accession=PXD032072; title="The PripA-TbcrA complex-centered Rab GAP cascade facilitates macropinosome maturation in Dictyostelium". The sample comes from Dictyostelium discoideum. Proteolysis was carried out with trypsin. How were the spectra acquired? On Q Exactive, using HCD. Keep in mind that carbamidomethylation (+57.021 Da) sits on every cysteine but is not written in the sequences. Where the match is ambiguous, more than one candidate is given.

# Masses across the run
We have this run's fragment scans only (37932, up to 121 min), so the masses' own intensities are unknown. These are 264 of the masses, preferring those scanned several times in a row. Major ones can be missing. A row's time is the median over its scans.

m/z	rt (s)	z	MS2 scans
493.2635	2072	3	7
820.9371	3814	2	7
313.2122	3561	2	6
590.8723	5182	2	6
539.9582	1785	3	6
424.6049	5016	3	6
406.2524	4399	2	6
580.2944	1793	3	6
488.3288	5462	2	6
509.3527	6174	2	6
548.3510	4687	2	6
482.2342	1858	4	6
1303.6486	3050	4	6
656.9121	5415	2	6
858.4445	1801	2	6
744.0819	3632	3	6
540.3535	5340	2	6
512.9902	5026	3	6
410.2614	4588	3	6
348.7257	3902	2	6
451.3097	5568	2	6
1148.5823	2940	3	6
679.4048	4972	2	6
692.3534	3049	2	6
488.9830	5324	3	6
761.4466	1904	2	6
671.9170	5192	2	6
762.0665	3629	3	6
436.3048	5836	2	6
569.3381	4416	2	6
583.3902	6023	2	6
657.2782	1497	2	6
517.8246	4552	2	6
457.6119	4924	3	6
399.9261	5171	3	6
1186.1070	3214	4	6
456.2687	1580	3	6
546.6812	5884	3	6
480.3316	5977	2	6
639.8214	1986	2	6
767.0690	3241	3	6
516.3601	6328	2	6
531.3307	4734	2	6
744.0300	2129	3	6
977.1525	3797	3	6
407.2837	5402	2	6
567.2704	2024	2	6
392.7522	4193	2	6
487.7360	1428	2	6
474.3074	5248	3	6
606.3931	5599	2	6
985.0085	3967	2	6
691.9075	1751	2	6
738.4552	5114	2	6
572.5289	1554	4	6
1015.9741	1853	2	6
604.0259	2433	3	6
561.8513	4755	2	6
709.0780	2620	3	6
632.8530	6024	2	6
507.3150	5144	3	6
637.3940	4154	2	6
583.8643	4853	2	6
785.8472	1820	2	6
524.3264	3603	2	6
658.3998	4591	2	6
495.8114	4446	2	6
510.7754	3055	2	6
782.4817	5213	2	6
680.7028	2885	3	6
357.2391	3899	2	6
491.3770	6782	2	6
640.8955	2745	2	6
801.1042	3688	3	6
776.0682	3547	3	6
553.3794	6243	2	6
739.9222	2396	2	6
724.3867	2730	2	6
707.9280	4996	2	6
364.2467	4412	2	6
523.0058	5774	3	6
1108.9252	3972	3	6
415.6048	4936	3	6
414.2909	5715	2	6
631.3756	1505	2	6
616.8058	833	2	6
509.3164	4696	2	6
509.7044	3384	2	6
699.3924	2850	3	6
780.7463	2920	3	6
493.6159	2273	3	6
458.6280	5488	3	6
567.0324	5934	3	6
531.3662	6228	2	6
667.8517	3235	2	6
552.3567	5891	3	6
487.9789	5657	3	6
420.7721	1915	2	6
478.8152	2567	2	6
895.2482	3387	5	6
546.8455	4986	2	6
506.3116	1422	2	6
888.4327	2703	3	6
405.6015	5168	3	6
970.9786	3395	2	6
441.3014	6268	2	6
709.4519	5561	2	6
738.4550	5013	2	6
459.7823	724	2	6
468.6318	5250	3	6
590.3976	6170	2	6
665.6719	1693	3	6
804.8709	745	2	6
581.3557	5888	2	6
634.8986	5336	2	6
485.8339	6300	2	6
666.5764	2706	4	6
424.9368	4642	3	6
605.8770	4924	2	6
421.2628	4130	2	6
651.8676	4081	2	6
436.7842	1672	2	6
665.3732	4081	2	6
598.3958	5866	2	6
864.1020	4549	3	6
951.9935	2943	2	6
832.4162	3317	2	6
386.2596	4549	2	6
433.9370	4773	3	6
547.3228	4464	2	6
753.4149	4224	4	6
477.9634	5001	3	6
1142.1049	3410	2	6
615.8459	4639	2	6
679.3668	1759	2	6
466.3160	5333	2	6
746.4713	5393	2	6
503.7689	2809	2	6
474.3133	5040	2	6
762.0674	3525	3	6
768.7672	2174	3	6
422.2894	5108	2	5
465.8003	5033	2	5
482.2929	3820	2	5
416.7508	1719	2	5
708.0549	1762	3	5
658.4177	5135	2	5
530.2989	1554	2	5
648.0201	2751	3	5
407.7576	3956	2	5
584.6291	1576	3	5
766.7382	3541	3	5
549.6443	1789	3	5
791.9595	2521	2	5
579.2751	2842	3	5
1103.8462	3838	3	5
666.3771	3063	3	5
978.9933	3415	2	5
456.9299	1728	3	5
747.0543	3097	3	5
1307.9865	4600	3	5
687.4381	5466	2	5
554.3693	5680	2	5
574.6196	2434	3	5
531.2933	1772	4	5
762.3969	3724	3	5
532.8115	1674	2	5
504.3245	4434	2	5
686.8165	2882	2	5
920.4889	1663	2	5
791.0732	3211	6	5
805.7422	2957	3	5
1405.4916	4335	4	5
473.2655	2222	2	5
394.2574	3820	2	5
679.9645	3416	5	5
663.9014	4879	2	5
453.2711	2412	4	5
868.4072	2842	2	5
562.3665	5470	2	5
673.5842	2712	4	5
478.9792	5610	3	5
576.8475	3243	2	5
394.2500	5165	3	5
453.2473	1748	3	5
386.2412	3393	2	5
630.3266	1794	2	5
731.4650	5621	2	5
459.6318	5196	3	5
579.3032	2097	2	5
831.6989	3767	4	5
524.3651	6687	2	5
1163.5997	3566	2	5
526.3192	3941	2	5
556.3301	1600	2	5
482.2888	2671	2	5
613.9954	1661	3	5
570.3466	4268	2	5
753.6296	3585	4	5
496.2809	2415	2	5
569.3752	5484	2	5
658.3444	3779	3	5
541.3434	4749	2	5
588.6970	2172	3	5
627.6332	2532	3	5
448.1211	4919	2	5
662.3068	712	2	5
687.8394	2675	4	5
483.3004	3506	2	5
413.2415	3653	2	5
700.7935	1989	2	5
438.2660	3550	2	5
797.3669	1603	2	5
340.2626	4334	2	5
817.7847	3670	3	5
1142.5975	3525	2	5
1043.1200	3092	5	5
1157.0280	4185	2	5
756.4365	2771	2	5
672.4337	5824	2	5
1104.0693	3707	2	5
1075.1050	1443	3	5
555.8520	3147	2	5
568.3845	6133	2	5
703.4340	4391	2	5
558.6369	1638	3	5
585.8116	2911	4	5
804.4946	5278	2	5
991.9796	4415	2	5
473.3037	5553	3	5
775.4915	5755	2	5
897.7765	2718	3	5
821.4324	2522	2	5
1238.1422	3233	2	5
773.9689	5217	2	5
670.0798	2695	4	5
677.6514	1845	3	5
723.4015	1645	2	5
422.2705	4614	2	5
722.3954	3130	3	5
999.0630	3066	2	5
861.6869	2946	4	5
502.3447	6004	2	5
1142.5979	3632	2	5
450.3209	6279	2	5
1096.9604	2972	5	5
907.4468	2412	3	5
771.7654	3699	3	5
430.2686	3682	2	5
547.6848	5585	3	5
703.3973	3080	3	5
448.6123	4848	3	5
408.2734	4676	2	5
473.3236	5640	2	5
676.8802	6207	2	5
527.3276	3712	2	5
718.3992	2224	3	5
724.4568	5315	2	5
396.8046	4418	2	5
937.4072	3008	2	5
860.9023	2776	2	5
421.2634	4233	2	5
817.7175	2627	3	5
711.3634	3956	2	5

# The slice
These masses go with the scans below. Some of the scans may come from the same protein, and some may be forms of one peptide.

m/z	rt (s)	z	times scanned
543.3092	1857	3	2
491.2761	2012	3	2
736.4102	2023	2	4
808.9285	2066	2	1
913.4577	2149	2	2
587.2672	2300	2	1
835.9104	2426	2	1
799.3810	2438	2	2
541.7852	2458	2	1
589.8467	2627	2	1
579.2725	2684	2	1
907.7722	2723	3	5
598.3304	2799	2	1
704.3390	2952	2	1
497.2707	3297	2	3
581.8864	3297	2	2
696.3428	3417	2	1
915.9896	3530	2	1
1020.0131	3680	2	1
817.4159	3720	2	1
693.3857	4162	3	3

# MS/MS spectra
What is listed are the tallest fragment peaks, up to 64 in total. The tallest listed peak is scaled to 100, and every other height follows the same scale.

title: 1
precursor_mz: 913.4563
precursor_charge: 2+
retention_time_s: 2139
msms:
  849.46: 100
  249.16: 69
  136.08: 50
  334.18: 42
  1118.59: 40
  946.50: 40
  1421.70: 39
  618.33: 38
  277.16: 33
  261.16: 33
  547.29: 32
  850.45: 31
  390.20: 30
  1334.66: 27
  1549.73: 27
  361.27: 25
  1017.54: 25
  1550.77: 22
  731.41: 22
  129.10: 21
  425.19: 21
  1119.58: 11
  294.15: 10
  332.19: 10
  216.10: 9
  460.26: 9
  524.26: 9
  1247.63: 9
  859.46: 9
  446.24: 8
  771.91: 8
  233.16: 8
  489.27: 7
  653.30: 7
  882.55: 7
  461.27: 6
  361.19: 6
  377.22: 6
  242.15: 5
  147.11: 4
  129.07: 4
Annotated peaks: y1 +K = 147.11, y2 +N = 261.16, y3 +A = 332.19, y4 +N = 446.24, y5 +T = 547.29, y6 +A = 618.33, y7 +L = 731.41, y8 +Q = 859.46, y9 +S = 946.50, y10 +A = 1017.54, y11 +T = 1118.59, y12 +E = 1247.63, y13 +S = 1334.66, y14 +S = 1421.70, y16 +GA = 1549.73, b2 +YL = 277.16, b3 +G = 334.18, y1-H2O = 129.10, a2 = 249.16, int GA = 129.07, int SQ = 216.10, int QL = 242.15, Imm-Y = 136.08
Proposed peptide: YLGASSETASQLATNANK (high)
From: V-type proton ATPase subunit G (atp6v1g, Q54Z13)

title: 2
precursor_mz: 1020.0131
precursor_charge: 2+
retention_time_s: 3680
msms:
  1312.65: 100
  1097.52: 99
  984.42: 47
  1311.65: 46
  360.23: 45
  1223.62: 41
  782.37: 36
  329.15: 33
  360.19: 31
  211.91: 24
Annotated peaks: y7 = 782.37, y9 +SD = 984.42, y10 +L = 1097.52, y12 +TL = 1311.65, b3 +DVN = 329.15
Proposed peptide: DVNAGTAVTLLSDGNSEFTK (fairly high)
From: Thioredoxin domain-containing protein (prdx5, Q54N76)

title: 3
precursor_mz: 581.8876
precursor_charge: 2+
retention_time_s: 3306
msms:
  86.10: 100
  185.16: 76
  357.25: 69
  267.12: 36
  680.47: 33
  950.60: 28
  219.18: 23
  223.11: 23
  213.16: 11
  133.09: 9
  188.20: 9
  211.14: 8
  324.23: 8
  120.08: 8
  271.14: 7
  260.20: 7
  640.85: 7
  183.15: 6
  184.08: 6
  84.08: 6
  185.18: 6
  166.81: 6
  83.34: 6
Annotated peaks: y2 +LK = 260.20, y3 +P = 357.25, y6 +PIL = 680.47, y9 +GNV = 950.60, b2 +LV = 213.16, a2 = 185.16, int PI-CO = 183.15, int PI = 211.14, int VGN = 271.14, int PIL = 324.23, Imm-K-NH3 = 84.08, Imm-L/I = 86.10
Proposed peptide: LVGNVPILPLK (fairly high)
From: Actin-related protein 2/3 complex subunit 3 (arcC, O96624)

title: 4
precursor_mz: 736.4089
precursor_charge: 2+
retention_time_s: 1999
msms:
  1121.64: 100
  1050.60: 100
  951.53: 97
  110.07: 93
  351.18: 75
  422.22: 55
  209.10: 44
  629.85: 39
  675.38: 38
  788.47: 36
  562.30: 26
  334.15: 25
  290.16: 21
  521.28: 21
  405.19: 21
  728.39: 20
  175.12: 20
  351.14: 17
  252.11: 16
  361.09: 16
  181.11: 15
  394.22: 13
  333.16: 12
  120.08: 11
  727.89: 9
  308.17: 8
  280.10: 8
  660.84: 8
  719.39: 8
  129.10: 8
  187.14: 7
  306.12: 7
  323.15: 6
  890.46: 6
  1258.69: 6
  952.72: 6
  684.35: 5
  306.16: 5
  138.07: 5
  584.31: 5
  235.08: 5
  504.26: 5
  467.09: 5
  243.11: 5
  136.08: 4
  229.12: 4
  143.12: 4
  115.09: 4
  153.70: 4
Annotated peaks: y1 +R = 175.12, y5 = 562.30, y6 +L = 675.38, y7 +L = 788.47, y8 +Y = 951.53, y9 +V = 1050.60, y10 +A = 1121.64, y11 +H = 1258.69, y11²⁺ = 629.85, b3 +VNH = 351.18, b4 +A = 422.22, b5 +V = 521.28, b6 +Y = 684.35, b3-H2O = 333.16, b3-NH3 = 334.15, b4-NH3 = 405.19, b5-NH3 = 504.26, a4 = 394.22, prec-NH3²⁺ = 727.89, int HA-CO = 181.11, int HA = 209.10, int NH = 252.11, int HAV = 308.17, int NHA = 323.15, Imm-H = 110.07, Imm-Y = 136.08
Proposed peptide: VNHAVYLLTQGTR (high)
From: Small ribosomal subunit protein uS7 (rps5, Q54MA6)

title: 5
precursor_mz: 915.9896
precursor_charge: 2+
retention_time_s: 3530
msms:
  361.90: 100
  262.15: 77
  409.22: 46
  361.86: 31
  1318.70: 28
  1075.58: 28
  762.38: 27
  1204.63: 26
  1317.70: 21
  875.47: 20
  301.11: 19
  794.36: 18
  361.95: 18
Annotated peaks: y7 = 762.38, y8 +I = 875.47, y10 +SL = 1075.58, y11 +E = 1204.63, y12 +L = 1317.70, int NGE = 301.11, y12 iso1 = 1318.70
Proposed peptide: VNGEILESLINQTSANK isolated at M+1 (low); alternatively VN[Deamidated]GEILESLINQTSANK (low)
From: Uncharacterized protein (DDB_G0284115, Q54Q32)

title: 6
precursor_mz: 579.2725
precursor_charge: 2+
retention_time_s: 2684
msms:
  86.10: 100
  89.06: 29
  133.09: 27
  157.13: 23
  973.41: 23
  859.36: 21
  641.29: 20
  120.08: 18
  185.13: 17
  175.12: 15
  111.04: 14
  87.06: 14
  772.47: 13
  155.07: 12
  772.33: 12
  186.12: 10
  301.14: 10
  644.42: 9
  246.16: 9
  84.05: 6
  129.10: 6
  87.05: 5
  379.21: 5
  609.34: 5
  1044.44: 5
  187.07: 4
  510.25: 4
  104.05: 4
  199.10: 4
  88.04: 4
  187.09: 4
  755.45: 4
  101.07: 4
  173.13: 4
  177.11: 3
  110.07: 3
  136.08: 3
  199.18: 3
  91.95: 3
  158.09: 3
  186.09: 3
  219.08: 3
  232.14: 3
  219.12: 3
Annotated peaks: y1 +R = 175.12, y2 +G = 232.14, y3 +F = 379.21, y4 +M = 510.25, y5 +M = 641.29, y6 +M = 772.33, y7 +S = 859.36, y8 +N = 973.41, y9 +A = 1044.44, b2 +LA = 185.13, y1-NH3 = 158.09, a2 = 157.13, int AN = 186.09, int SM = 219.08, Imm-L/I = 86.10, Imm-N = 87.06, Imm-M = 104.05, Imm-F = 120.08
Proposed peptide: LANSMMMFGR (high)
From: Small ribosomal subunit protein uS7 (rps5, Q54MA6)

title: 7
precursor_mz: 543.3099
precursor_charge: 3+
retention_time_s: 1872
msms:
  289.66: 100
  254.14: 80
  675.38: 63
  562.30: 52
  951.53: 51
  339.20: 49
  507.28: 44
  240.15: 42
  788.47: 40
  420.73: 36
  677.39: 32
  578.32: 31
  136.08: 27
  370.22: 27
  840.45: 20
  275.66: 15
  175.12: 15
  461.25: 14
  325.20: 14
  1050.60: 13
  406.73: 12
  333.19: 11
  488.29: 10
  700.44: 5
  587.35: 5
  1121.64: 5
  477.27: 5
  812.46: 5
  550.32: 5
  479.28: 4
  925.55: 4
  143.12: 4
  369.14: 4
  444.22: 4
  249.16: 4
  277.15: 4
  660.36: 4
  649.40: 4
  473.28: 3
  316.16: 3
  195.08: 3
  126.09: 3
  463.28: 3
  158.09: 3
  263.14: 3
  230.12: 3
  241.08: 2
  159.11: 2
Against scan 4, this peptide measures about 156.10 Da heavier. The peaks in common include that scan's y1, y5, y6, y7, y8, y9 and y10. Moved by the same mass: scan 4's b3 to 507.28 (b4 here), b4 to 578.32 (b5 here), b5 to 677.39 (b6 here), b6 to 840.45 (b7 here).
Annotated peaks: y1 +R = 175.12, y3 +GT = 333.19, y4 +Q = 461.25, y5 +T = 562.30, y6 +L = 675.38, y7 +L = 788.47, y8 +Y = 951.53, y9 +V = 1050.60, y10 +A = 1121.64, b3 +RVN = 370.22, b4 +H = 507.28, b4²⁺ = 254.14, b5 +A = 578.32, b5²⁺ = 289.66, b6 +V = 677.39, b6²⁺ = 339.20, b7 +Y = 840.45, b7²⁺ = 420.73, b8²⁺ +L = 477.27, y1-NH3 = 158.09, y3-NH3 = 316.16, y4-NH3 = 444.22, b6-NH3 = 660.36, a4 = 479.28, a5 = 550.32, a6 = 649.40, a7 = 812.46, int TQ = 230.12, int YL-CO = 249.16, int VY = 263.14, int YL = 277.15, Imm-Y = 136.08
Proposed peptide: RVNHAVYLLTQGTR (high)
From: Small ribosomal subunit protein uS7 (rps5, Q54MA6)

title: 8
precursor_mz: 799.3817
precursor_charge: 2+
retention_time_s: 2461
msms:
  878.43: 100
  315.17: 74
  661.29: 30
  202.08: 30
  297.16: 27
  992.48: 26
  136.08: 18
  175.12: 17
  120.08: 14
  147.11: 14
Annotated peaks: y1 +K = 147.11, y8 = 878.43, y9 +N = 992.48, b2 +NS = 202.08, b3 +I = 315.17, b3-H2O = 297.16, int PGYDID = 661.29, Imm-Y = 136.08
Proposed peptide: NSIAGYNPGYDIDAK (fairly high)
From: Uncharacterized protein (DDB_G0268360, Q55G38)

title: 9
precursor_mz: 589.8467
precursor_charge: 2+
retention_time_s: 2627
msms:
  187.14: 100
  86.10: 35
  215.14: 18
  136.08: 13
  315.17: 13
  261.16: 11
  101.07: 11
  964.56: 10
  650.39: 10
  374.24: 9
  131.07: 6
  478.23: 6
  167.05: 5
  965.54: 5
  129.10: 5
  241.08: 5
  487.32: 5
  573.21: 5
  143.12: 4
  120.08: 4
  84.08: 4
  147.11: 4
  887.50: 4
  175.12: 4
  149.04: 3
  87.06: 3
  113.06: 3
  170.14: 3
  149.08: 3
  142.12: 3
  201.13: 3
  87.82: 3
Annotated peaks: y1 +K = 147.11, y2 +N = 261.16, y3 +L = 374.24, y4 +I = 487.32, y5 +Y = 650.39, y8 +NSI = 964.56, b2 +TI = 215.14, y1-H2O = 129.10, a2 = 187.14, int INS = 315.17, Imm-K-NH3 = 84.08, Imm-L/I = 86.10, Imm-N = 87.06, Imm-Y = 136.08
Proposed peptide: TINSIYILNK (high)
From: Trafficking protein particle complex subunit 4 (trappc4, Q54UU1)

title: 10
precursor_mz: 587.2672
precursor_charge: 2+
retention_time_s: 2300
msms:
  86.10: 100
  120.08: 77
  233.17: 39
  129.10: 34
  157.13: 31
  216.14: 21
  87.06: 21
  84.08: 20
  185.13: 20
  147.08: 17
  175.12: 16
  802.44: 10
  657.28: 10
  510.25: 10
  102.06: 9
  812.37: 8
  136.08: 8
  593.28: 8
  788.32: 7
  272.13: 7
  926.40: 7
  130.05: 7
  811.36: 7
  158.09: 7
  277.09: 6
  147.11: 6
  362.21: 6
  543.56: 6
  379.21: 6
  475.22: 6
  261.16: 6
Relative to scan 6, this peptide measures about 15.99 Da heavier. The peaks in common include scan 6's b2, y1, y3 and y4. Moved by the same mass: scan 6's y5 to 657.28, y6 to 788.32.
Annotated peaks: y1 +R = 175.12, y3 +FG = 379.21, y4 +M = 510.25, y5 +M[Oxidation] = 657.28, y6 +M = 788.32, b2 +LA = 185.13, y1-NH3 = 158.09, y5-CH4SO = 593.28, y7-CH4SO = 811.36, a2 = 157.13, Imm-L/I = 86.10, Imm-N = 87.06, Imm-F = 120.08
Proposed peptide: LANSMM[Oxidation]MFGR (medium); alternatively LANSM[Oxidation]MMFGR (very low); alternatively LANSMMM[Oxidation]FGR (very low)
From: Small ribosomal subunit protein uS7 (rps5, Q54MA6)

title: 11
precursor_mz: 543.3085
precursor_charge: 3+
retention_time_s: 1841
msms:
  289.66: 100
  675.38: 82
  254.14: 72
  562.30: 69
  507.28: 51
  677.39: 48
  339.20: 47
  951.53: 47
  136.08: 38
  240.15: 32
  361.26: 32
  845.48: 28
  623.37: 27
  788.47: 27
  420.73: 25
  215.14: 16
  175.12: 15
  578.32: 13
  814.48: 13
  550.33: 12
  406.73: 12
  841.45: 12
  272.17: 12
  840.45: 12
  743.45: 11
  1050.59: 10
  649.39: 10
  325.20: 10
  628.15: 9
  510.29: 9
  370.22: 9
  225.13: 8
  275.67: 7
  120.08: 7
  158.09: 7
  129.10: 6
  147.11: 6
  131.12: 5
The same precursor as scan 7. The peaks in common include that scan's b7, b7²⁺, y1, y5, y6, y7, y8 and y9.
Annotated peaks: y1 +R = 175.12, y5 = 562.30, y6 +L = 675.38, y7 +L = 788.47, y8 +Y = 951.53, y9 +V = 1050.59, b3 +RVN = 370.22, b4 +H = 507.28, b4²⁺ = 254.14, b5 +A = 578.32, b5²⁺ = 289.66, b6 +V = 677.39, b6²⁺ = 339.20, b7 +Y = 840.45, b7²⁺ = 420.73, y1-NH3 = 158.09, a6 = 649.39, int LT = 215.14, Imm-Y = 136.08, b7 iso1 = 841.45
Proposed peptide: RVNHAVYLLTQGTR (high)
From: Small ribosomal subunit protein uS7 (rps5, Q54MA6)

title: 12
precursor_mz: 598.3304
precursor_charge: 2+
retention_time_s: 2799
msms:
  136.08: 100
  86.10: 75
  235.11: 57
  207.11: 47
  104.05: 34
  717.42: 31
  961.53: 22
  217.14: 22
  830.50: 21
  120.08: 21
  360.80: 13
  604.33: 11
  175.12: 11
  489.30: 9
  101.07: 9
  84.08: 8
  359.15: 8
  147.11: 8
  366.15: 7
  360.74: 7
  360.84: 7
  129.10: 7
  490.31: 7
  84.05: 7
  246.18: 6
Annotated peaks: y1 +K = 147.11, y2 +V = 246.18, y5 +SGV = 489.30, y6 +D = 604.33, y7 +L = 717.42, y8 +I = 830.50, y9 +M = 961.53, b2 +YA = 235.11, b3 +M = 366.15, y1-H2O = 129.10, a2 = 207.11, int DSGV = 359.15, Imm-K-NH3 = 84.08, Imm-L/I = 86.10, Imm-M = 104.05, Imm-Y = 136.08
Proposed peptide: YAMILDSGVVK (high)
From: Thioredoxin domain-containing protein (prdx5, Q54N76)

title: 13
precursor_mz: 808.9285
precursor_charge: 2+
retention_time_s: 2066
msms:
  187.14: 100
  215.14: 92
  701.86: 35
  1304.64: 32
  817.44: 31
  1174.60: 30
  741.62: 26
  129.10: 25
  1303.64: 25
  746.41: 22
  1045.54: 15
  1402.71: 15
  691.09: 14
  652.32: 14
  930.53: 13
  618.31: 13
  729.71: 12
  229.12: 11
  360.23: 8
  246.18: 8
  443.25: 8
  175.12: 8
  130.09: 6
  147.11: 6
Annotated peaks: y1 +K = 147.11, y2 +V = 246.18, y3 +N = 360.23, y5 +EE = 618.31, y6 +K = 746.41, y7 +A = 817.44, y8 +L = 930.53, y10 +ED = 1174.60, y11 +E = 1303.64, y11²⁺ = 652.32, y12 +V = 1402.71, y12²⁺ = 701.86, b2 +TL = 215.14, b4 +VE = 443.25, y1-H2O = 129.10, y1-NH3 = 130.09, a2 = 187.14, int VE = 229.12, y11 iso1 = 1304.64
Proposed peptide: TLVEEDLAKEENVK (high)
From: Thioredoxin fold domain-containing protein (DDB_G0272418, B0G106)

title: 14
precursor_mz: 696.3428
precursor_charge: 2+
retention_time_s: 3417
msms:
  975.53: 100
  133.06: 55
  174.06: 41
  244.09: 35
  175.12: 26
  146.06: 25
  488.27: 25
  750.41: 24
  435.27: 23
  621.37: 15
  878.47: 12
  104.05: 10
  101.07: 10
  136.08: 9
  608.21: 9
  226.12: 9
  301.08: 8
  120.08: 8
Annotated peaks: y1 +R = 175.12, y3 +FI = 435.27, y5 +SV = 621.37, y6 +E = 750.41, y7 +Q = 878.47, y8 +P = 975.53, y8²⁺ = 488.27, b1 +[Acetyl]-M = 174.06, a1 = 146.06, int QP = 226.12, int DQ = 244.09, Imm-Q = 101.07, Imm-M = 104.05, Imm-F = 120.08
Proposed peptide: [Acetyl]-MDQPQESVFIR (high)
From: Uncharacterized protein (DDB_G0284115, Q54Q32)

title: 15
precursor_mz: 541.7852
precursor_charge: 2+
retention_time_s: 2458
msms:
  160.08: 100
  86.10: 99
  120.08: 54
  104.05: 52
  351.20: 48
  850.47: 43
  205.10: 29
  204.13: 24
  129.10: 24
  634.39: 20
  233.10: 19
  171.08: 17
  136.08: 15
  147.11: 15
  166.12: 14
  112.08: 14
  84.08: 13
Annotated peaks: y1 +K = 147.11, y2 +G = 204.13, y3 +F = 351.20, y6 +VAL = 634.39, y8 +SE = 850.47, b2 +MT = 233.10, y1-H2O = 129.10, a2 = 205.10, Imm-K-NH3 = 84.08, Imm-L/I = 86.10, Imm-M = 104.05, Imm-F = 120.08
Proposed peptide: MTSEVALFGK (fairly high)
From: Small ribosomal subunit protein uS7 (rps5, Q54MA6)

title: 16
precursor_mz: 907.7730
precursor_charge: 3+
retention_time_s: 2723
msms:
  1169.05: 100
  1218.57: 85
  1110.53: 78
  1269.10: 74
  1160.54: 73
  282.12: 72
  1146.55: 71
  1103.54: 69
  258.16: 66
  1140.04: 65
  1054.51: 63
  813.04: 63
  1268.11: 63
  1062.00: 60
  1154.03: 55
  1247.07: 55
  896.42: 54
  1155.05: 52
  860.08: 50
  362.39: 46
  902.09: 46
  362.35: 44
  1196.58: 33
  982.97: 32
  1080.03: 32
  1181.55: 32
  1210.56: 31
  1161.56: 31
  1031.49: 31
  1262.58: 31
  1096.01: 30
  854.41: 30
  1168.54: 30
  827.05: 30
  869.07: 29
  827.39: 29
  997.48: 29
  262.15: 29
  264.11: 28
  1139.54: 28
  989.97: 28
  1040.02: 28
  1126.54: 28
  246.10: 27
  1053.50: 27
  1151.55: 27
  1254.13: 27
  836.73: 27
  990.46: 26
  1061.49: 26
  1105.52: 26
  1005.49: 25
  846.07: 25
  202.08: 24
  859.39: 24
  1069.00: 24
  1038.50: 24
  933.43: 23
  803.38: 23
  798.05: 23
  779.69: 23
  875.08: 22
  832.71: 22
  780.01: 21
Annotated peaks: no ion series assigned
Proposed peptide: unidentified

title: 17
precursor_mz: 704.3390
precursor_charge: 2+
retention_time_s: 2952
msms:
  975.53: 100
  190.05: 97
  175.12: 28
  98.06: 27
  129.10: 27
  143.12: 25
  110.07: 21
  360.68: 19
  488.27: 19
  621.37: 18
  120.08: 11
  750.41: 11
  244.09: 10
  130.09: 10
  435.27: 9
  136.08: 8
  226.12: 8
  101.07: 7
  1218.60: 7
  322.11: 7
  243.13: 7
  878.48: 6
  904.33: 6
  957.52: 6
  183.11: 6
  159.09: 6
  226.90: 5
Compared with scan 14, the neutral mass is about 15.99 Da heavier. The peaks in common include scan 14's y1, y3, y5, y6, y7, y8 and y8²⁺. Shifted by that mass: scan 14's b1 to 190.05.
Annotated peaks: y1 +R = 175.12, y3 +FI = 435.27, y5 +SV = 621.37, y6 +E = 750.41, y7 +Q = 878.48, y8 +P = 975.53, y8²⁺ = 488.27, y10 +DQ = 1218.60, b1 +[Acetyl]-M[Oxidation] = 190.05, y8-H2O = 957.52, int QP = 226.12, int DQ = 244.09, Imm-Q = 101.07, Imm-F = 120.08
Proposed peptide: [Acetyl]-M[Oxidation]DQPQESVFIR (high)
From: Uncharacterized protein (DDB_G0284115, Q54Q32)

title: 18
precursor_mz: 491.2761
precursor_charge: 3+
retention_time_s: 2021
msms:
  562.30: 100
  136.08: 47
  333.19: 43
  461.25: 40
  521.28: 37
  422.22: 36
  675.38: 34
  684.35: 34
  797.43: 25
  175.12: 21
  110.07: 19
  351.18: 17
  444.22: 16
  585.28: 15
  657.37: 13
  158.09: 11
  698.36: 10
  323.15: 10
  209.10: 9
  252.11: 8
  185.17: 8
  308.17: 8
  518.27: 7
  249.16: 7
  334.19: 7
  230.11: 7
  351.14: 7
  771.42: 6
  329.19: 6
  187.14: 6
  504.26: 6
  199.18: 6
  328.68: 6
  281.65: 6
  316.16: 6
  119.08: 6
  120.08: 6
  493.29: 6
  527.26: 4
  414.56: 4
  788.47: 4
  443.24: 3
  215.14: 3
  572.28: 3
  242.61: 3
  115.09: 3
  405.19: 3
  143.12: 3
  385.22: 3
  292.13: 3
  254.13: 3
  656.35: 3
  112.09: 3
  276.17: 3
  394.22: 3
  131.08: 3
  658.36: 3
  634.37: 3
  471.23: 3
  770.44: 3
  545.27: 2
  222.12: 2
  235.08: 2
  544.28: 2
The same neutral mass as scan 4, at another charge and at about the same time. Shared peaks include that scan's b3, b4, b5, b6, y1, y5 and y6.
Annotated peaks: y1 +R = 175.12, y2 +T = 276.17, y3 +G = 333.19, y4 +Q = 461.25, y5 +T = 562.30, y5²⁺ = 281.65, y6 +L = 675.38, b3 +VNH = 351.18, b4 +A = 422.22, b5 +V = 521.28, b6 +Y = 684.35, b7 +L = 797.43, y1-NH3 = 158.09, y3-NH3 = 316.16, y4-H2O = 443.24, y4-NH3 = 444.22, y4-H2O²⁺ = 222.12, y5-H2O = 544.28, y5-NH3 = 545.27, y6-H2O = 657.37, y6-H2O²⁺ = 329.19, b4-NH3 = 405.19, b5-NH3 = 504.26, a4 = 394.22, a5 = 493.29, a6 = 656.35, int LT-CO = 187.14, int HA = 209.10, int LT = 215.14, int TQ = 230.11, int NH = 252.11, int HAV = 308.17, int NHA = 323.15, int HAVY = 471.23, Imm-H = 110.07, Imm-R-NH3 = 112.09, Imm-Y = 136.08
Proposed peptide: VNHAVYLLTQGTR (high)
From: Small ribosomal subunit protein uS7 (rps5, Q54MA6)

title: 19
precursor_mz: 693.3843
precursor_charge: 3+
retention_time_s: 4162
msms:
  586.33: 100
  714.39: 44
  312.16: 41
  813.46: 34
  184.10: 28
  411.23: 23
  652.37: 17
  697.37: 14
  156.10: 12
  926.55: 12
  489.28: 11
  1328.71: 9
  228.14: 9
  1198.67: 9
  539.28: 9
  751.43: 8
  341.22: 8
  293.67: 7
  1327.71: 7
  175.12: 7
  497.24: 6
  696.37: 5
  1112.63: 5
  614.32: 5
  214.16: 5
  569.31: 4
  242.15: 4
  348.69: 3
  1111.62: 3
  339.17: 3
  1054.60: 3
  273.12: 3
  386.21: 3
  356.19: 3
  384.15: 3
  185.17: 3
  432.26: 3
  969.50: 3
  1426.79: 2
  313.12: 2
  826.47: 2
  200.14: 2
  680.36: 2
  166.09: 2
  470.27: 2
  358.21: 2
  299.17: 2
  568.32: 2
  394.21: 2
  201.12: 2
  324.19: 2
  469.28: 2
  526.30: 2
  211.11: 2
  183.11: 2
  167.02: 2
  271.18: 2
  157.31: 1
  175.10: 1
Annotated peaks: no ion series assigned
Proposed peptide: not identified

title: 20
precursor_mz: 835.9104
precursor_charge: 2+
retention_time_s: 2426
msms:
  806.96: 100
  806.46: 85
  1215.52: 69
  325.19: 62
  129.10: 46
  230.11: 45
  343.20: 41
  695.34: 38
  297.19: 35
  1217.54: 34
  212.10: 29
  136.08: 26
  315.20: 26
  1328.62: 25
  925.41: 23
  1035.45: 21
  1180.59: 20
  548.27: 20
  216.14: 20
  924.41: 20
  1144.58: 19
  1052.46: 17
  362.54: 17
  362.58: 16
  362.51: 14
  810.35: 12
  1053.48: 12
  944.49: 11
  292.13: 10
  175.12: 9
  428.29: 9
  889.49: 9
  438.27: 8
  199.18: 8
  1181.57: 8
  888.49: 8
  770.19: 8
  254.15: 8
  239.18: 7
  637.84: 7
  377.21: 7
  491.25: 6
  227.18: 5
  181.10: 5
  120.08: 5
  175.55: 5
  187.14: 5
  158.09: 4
Annotated peaks: y3 +TEK = 377.21, y4 +N = 491.25, y5 +G = 548.27, y6 +F = 695.34, y7 +D = 810.35, y8 +N = 924.41, y9 +Q = 1052.46, y10 +Y = 1215.52, y11 +I = 1328.62, b3 +AGT = 230.11, b4 +L = 343.20, y1-H2O = 129.10, y9-NH3 = 1035.45, b3-H2O = 212.10, b4-H2O = 325.19, b5-H2O = 438.27, a4 = 315.20, int LI-CO = 199.18, int LI = 227.18, int YQ = 292.13, Imm-F = 120.08, Imm-Y = 136.08, y8 iso1 = 925.41
Proposed peptide: AGTLIYQNDFGNTEK (high)
From: Trafficking protein particle complex subunit 4 (trappc4, Q54UU1)

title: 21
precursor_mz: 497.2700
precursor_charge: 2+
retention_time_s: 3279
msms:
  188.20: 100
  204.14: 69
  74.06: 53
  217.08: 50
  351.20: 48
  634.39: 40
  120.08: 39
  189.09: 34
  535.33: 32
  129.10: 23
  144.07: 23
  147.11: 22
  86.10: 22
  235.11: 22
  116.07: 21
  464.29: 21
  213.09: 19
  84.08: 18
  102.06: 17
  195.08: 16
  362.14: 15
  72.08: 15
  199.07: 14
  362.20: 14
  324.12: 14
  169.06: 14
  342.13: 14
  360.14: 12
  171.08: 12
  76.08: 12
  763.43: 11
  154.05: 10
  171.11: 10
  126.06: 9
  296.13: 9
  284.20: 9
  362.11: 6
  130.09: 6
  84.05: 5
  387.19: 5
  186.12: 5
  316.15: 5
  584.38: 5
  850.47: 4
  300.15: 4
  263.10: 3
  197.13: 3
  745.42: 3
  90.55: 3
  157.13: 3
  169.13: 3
Relative to scan 15, the neutral mass is about 89.03 Da lighter. The peaks in common include scan 15's y1, y2, y3, y6 and y8. Moved by the same mass: scan 15's b2 to 144.07 (b1 here).
Annotated peaks: y1 +K = 147.11, y2 +G = 204.14, y3 +F = 351.20, y4 +L = 464.29, y5 +A = 535.33, y6 +V = 634.39, y7 +E = 763.43, y8 +S = 850.47, b1 +[Acetyl]-T = 144.07, b3 +SE = 360.14, y1-H2O = 129.10, y1-NH3 = 130.09, y2-H2O = 186.12, y7-H2O = 745.42, b2-H2O = 213.09, b3-H2O = 342.13, a1 = 116.07, int VA = 171.11, int SE-CO = 189.09, int SE-H2O = 199.07, int SE = 217.08, int VAL = 284.20, int EVA = 300.15, int SEV = 316.15, int SEVA = 387.19, Imm-V = 72.08, Imm-T = 74.06, Imm-E-H2O = 84.05, Imm-K-NH3 = 84.08, Imm-L/I = 86.10, Imm-E = 102.06, Imm-F = 120.08
Proposed peptide: [Acetyl]-TSEVALFGK (high)
From: Small ribosomal subunit protein uS7 (rps5, Q54MA6)

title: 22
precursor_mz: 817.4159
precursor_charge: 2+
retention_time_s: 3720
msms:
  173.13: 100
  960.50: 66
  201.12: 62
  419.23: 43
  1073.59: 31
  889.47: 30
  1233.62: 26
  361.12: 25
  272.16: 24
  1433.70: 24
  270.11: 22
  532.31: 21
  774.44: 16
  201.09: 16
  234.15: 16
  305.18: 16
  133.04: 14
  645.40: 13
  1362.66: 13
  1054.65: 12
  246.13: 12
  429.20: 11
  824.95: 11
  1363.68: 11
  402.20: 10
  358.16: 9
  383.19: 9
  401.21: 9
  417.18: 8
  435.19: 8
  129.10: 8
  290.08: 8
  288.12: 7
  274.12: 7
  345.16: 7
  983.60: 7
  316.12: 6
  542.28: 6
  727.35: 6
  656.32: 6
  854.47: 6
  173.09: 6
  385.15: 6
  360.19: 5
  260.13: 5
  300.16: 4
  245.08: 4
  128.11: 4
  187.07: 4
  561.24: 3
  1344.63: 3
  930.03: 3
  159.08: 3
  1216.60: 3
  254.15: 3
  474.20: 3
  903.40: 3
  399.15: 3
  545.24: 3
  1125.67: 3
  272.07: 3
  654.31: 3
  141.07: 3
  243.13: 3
Annotated peaks: y2 +SK = 234.15, y3 +A = 305.18, y4 +N = 419.23, y5 +I = 532.31, y6 +L = 645.40, y7 +E = 774.44, y8 +D = 889.47, y9 +A = 960.50, y10 +L = 1073.59, y11 +C = 1233.62, y12 +E = 1362.66, y13 +A = 1433.70, b2 +TV = 201.12, b3 +A = 272.16, b4 +E = 401.21, b5 +C = 561.24, y1-H2O = 129.10, y4-NH3 = 402.20, y11-NH3 = 1216.60, b3-H2O = 254.15, b4-H2O = 383.19, b7-H2O = 727.35, a2 = 173.13, int AS-H2O = 141.07, int AS = 159.08, int AE-CO = 173.09, int AD = 187.07, int AE = 201.09, int EL = 243.13, int DE = 245.08, int CL-CO = 246.13, int EC-H2O = 272.07, int CL = 274.12, int EC = 290.08, int VAE = 300.16, int ADE = 316.12, int CLA = 345.16, int DEL = 358.16, int AEC = 361.12, int LADE = 429.20, int AECL = 474.20, Imm-C(cam) = 133.04
Proposed peptide: TVAECLADELINASK (high)
From: Small ribosomal subunit protein uS7 (rps5, Q54MA6)

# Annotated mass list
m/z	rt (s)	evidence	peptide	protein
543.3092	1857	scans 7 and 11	RVNHAVYLLTQGTR	rps5
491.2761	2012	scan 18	VNHAVYLLTQGTR	rps5
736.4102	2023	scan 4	VNHAVYLLTQGTR	rps5
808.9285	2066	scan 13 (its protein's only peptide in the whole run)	TLVEEDLAKEENVK	Thioredoxin fold domain-containing protein (B0G106) (rests on one peptide)
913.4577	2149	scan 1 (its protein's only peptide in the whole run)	YLGASSETASQLATNANK	atp6v1g (rests on one peptide)
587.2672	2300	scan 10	LANSMM[Oxidation]MFGR (site uncertain)	rps5
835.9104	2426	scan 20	AGTLIYQNDFGNTEK	trappc4
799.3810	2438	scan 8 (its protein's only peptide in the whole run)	NSIAGYNPGYDIDAK	Uncharacterized protein (Q55G38) (rests on one peptide)
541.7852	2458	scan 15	MTSEVALFGK	rps5
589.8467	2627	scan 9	TINSIYILNK	trappc4
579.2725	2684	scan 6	LANSMMMFGR	rps5
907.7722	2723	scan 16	unassigned	-
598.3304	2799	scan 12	YAMILDSGVVK	prdx5
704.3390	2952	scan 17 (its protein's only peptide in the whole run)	[Acetyl]-M[Oxidation]DQPQESVFIR	Uncharacterized protein (Q54Q32) (rests on one peptide)
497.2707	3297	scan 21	[Acetyl]-TSEVALFGK	rps5
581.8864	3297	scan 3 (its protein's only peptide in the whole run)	LVGNVPILPLK	arcC (rests on one peptide)
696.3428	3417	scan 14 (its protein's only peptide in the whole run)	[Acetyl]-MDQPQESVFIR	Uncharacterized protein (Q54Q32) (rests on one peptide)
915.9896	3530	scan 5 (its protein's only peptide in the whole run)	VNGEILESLINQTSANK isolated at M+1 (uncertain)	Uncharacterized protein (Q54Q32) (rests on one peptide)
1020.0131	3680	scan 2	DVNAGTAVTLLSDGNSEFTK	prdx5
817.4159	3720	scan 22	TVAECLADELINASK	rps5
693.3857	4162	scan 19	unassigned	-

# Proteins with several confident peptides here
- Scans 2 and 12: 2 peptides of Thioredoxin domain-containing protein (prdx5, Q54N76). These scans cover residues 100-119 and 140-150 of its 172 residues.
- Scans 4, 6, 7, 10, 11, 15, 18, 21 and 22: 6 peptides of Small ribosomal subunit protein uS7 (rps5, Q54MA6). These scans cover residues 1-10, 58-67, 132-145 and 154-168 of its 190 residues.
- Scans 5, 14 and 17: 2 peptides of Uncharacterized protein (DDB_G0284115, Q54Q32). These scans cover residues 1-28 of its 140 residues.
- Scans 9 and 20: 2 peptides of Trafficking protein particle complex subunit 4 (trappc4, Q54UU1). These scans cover residues 2-26 of its 135 residues.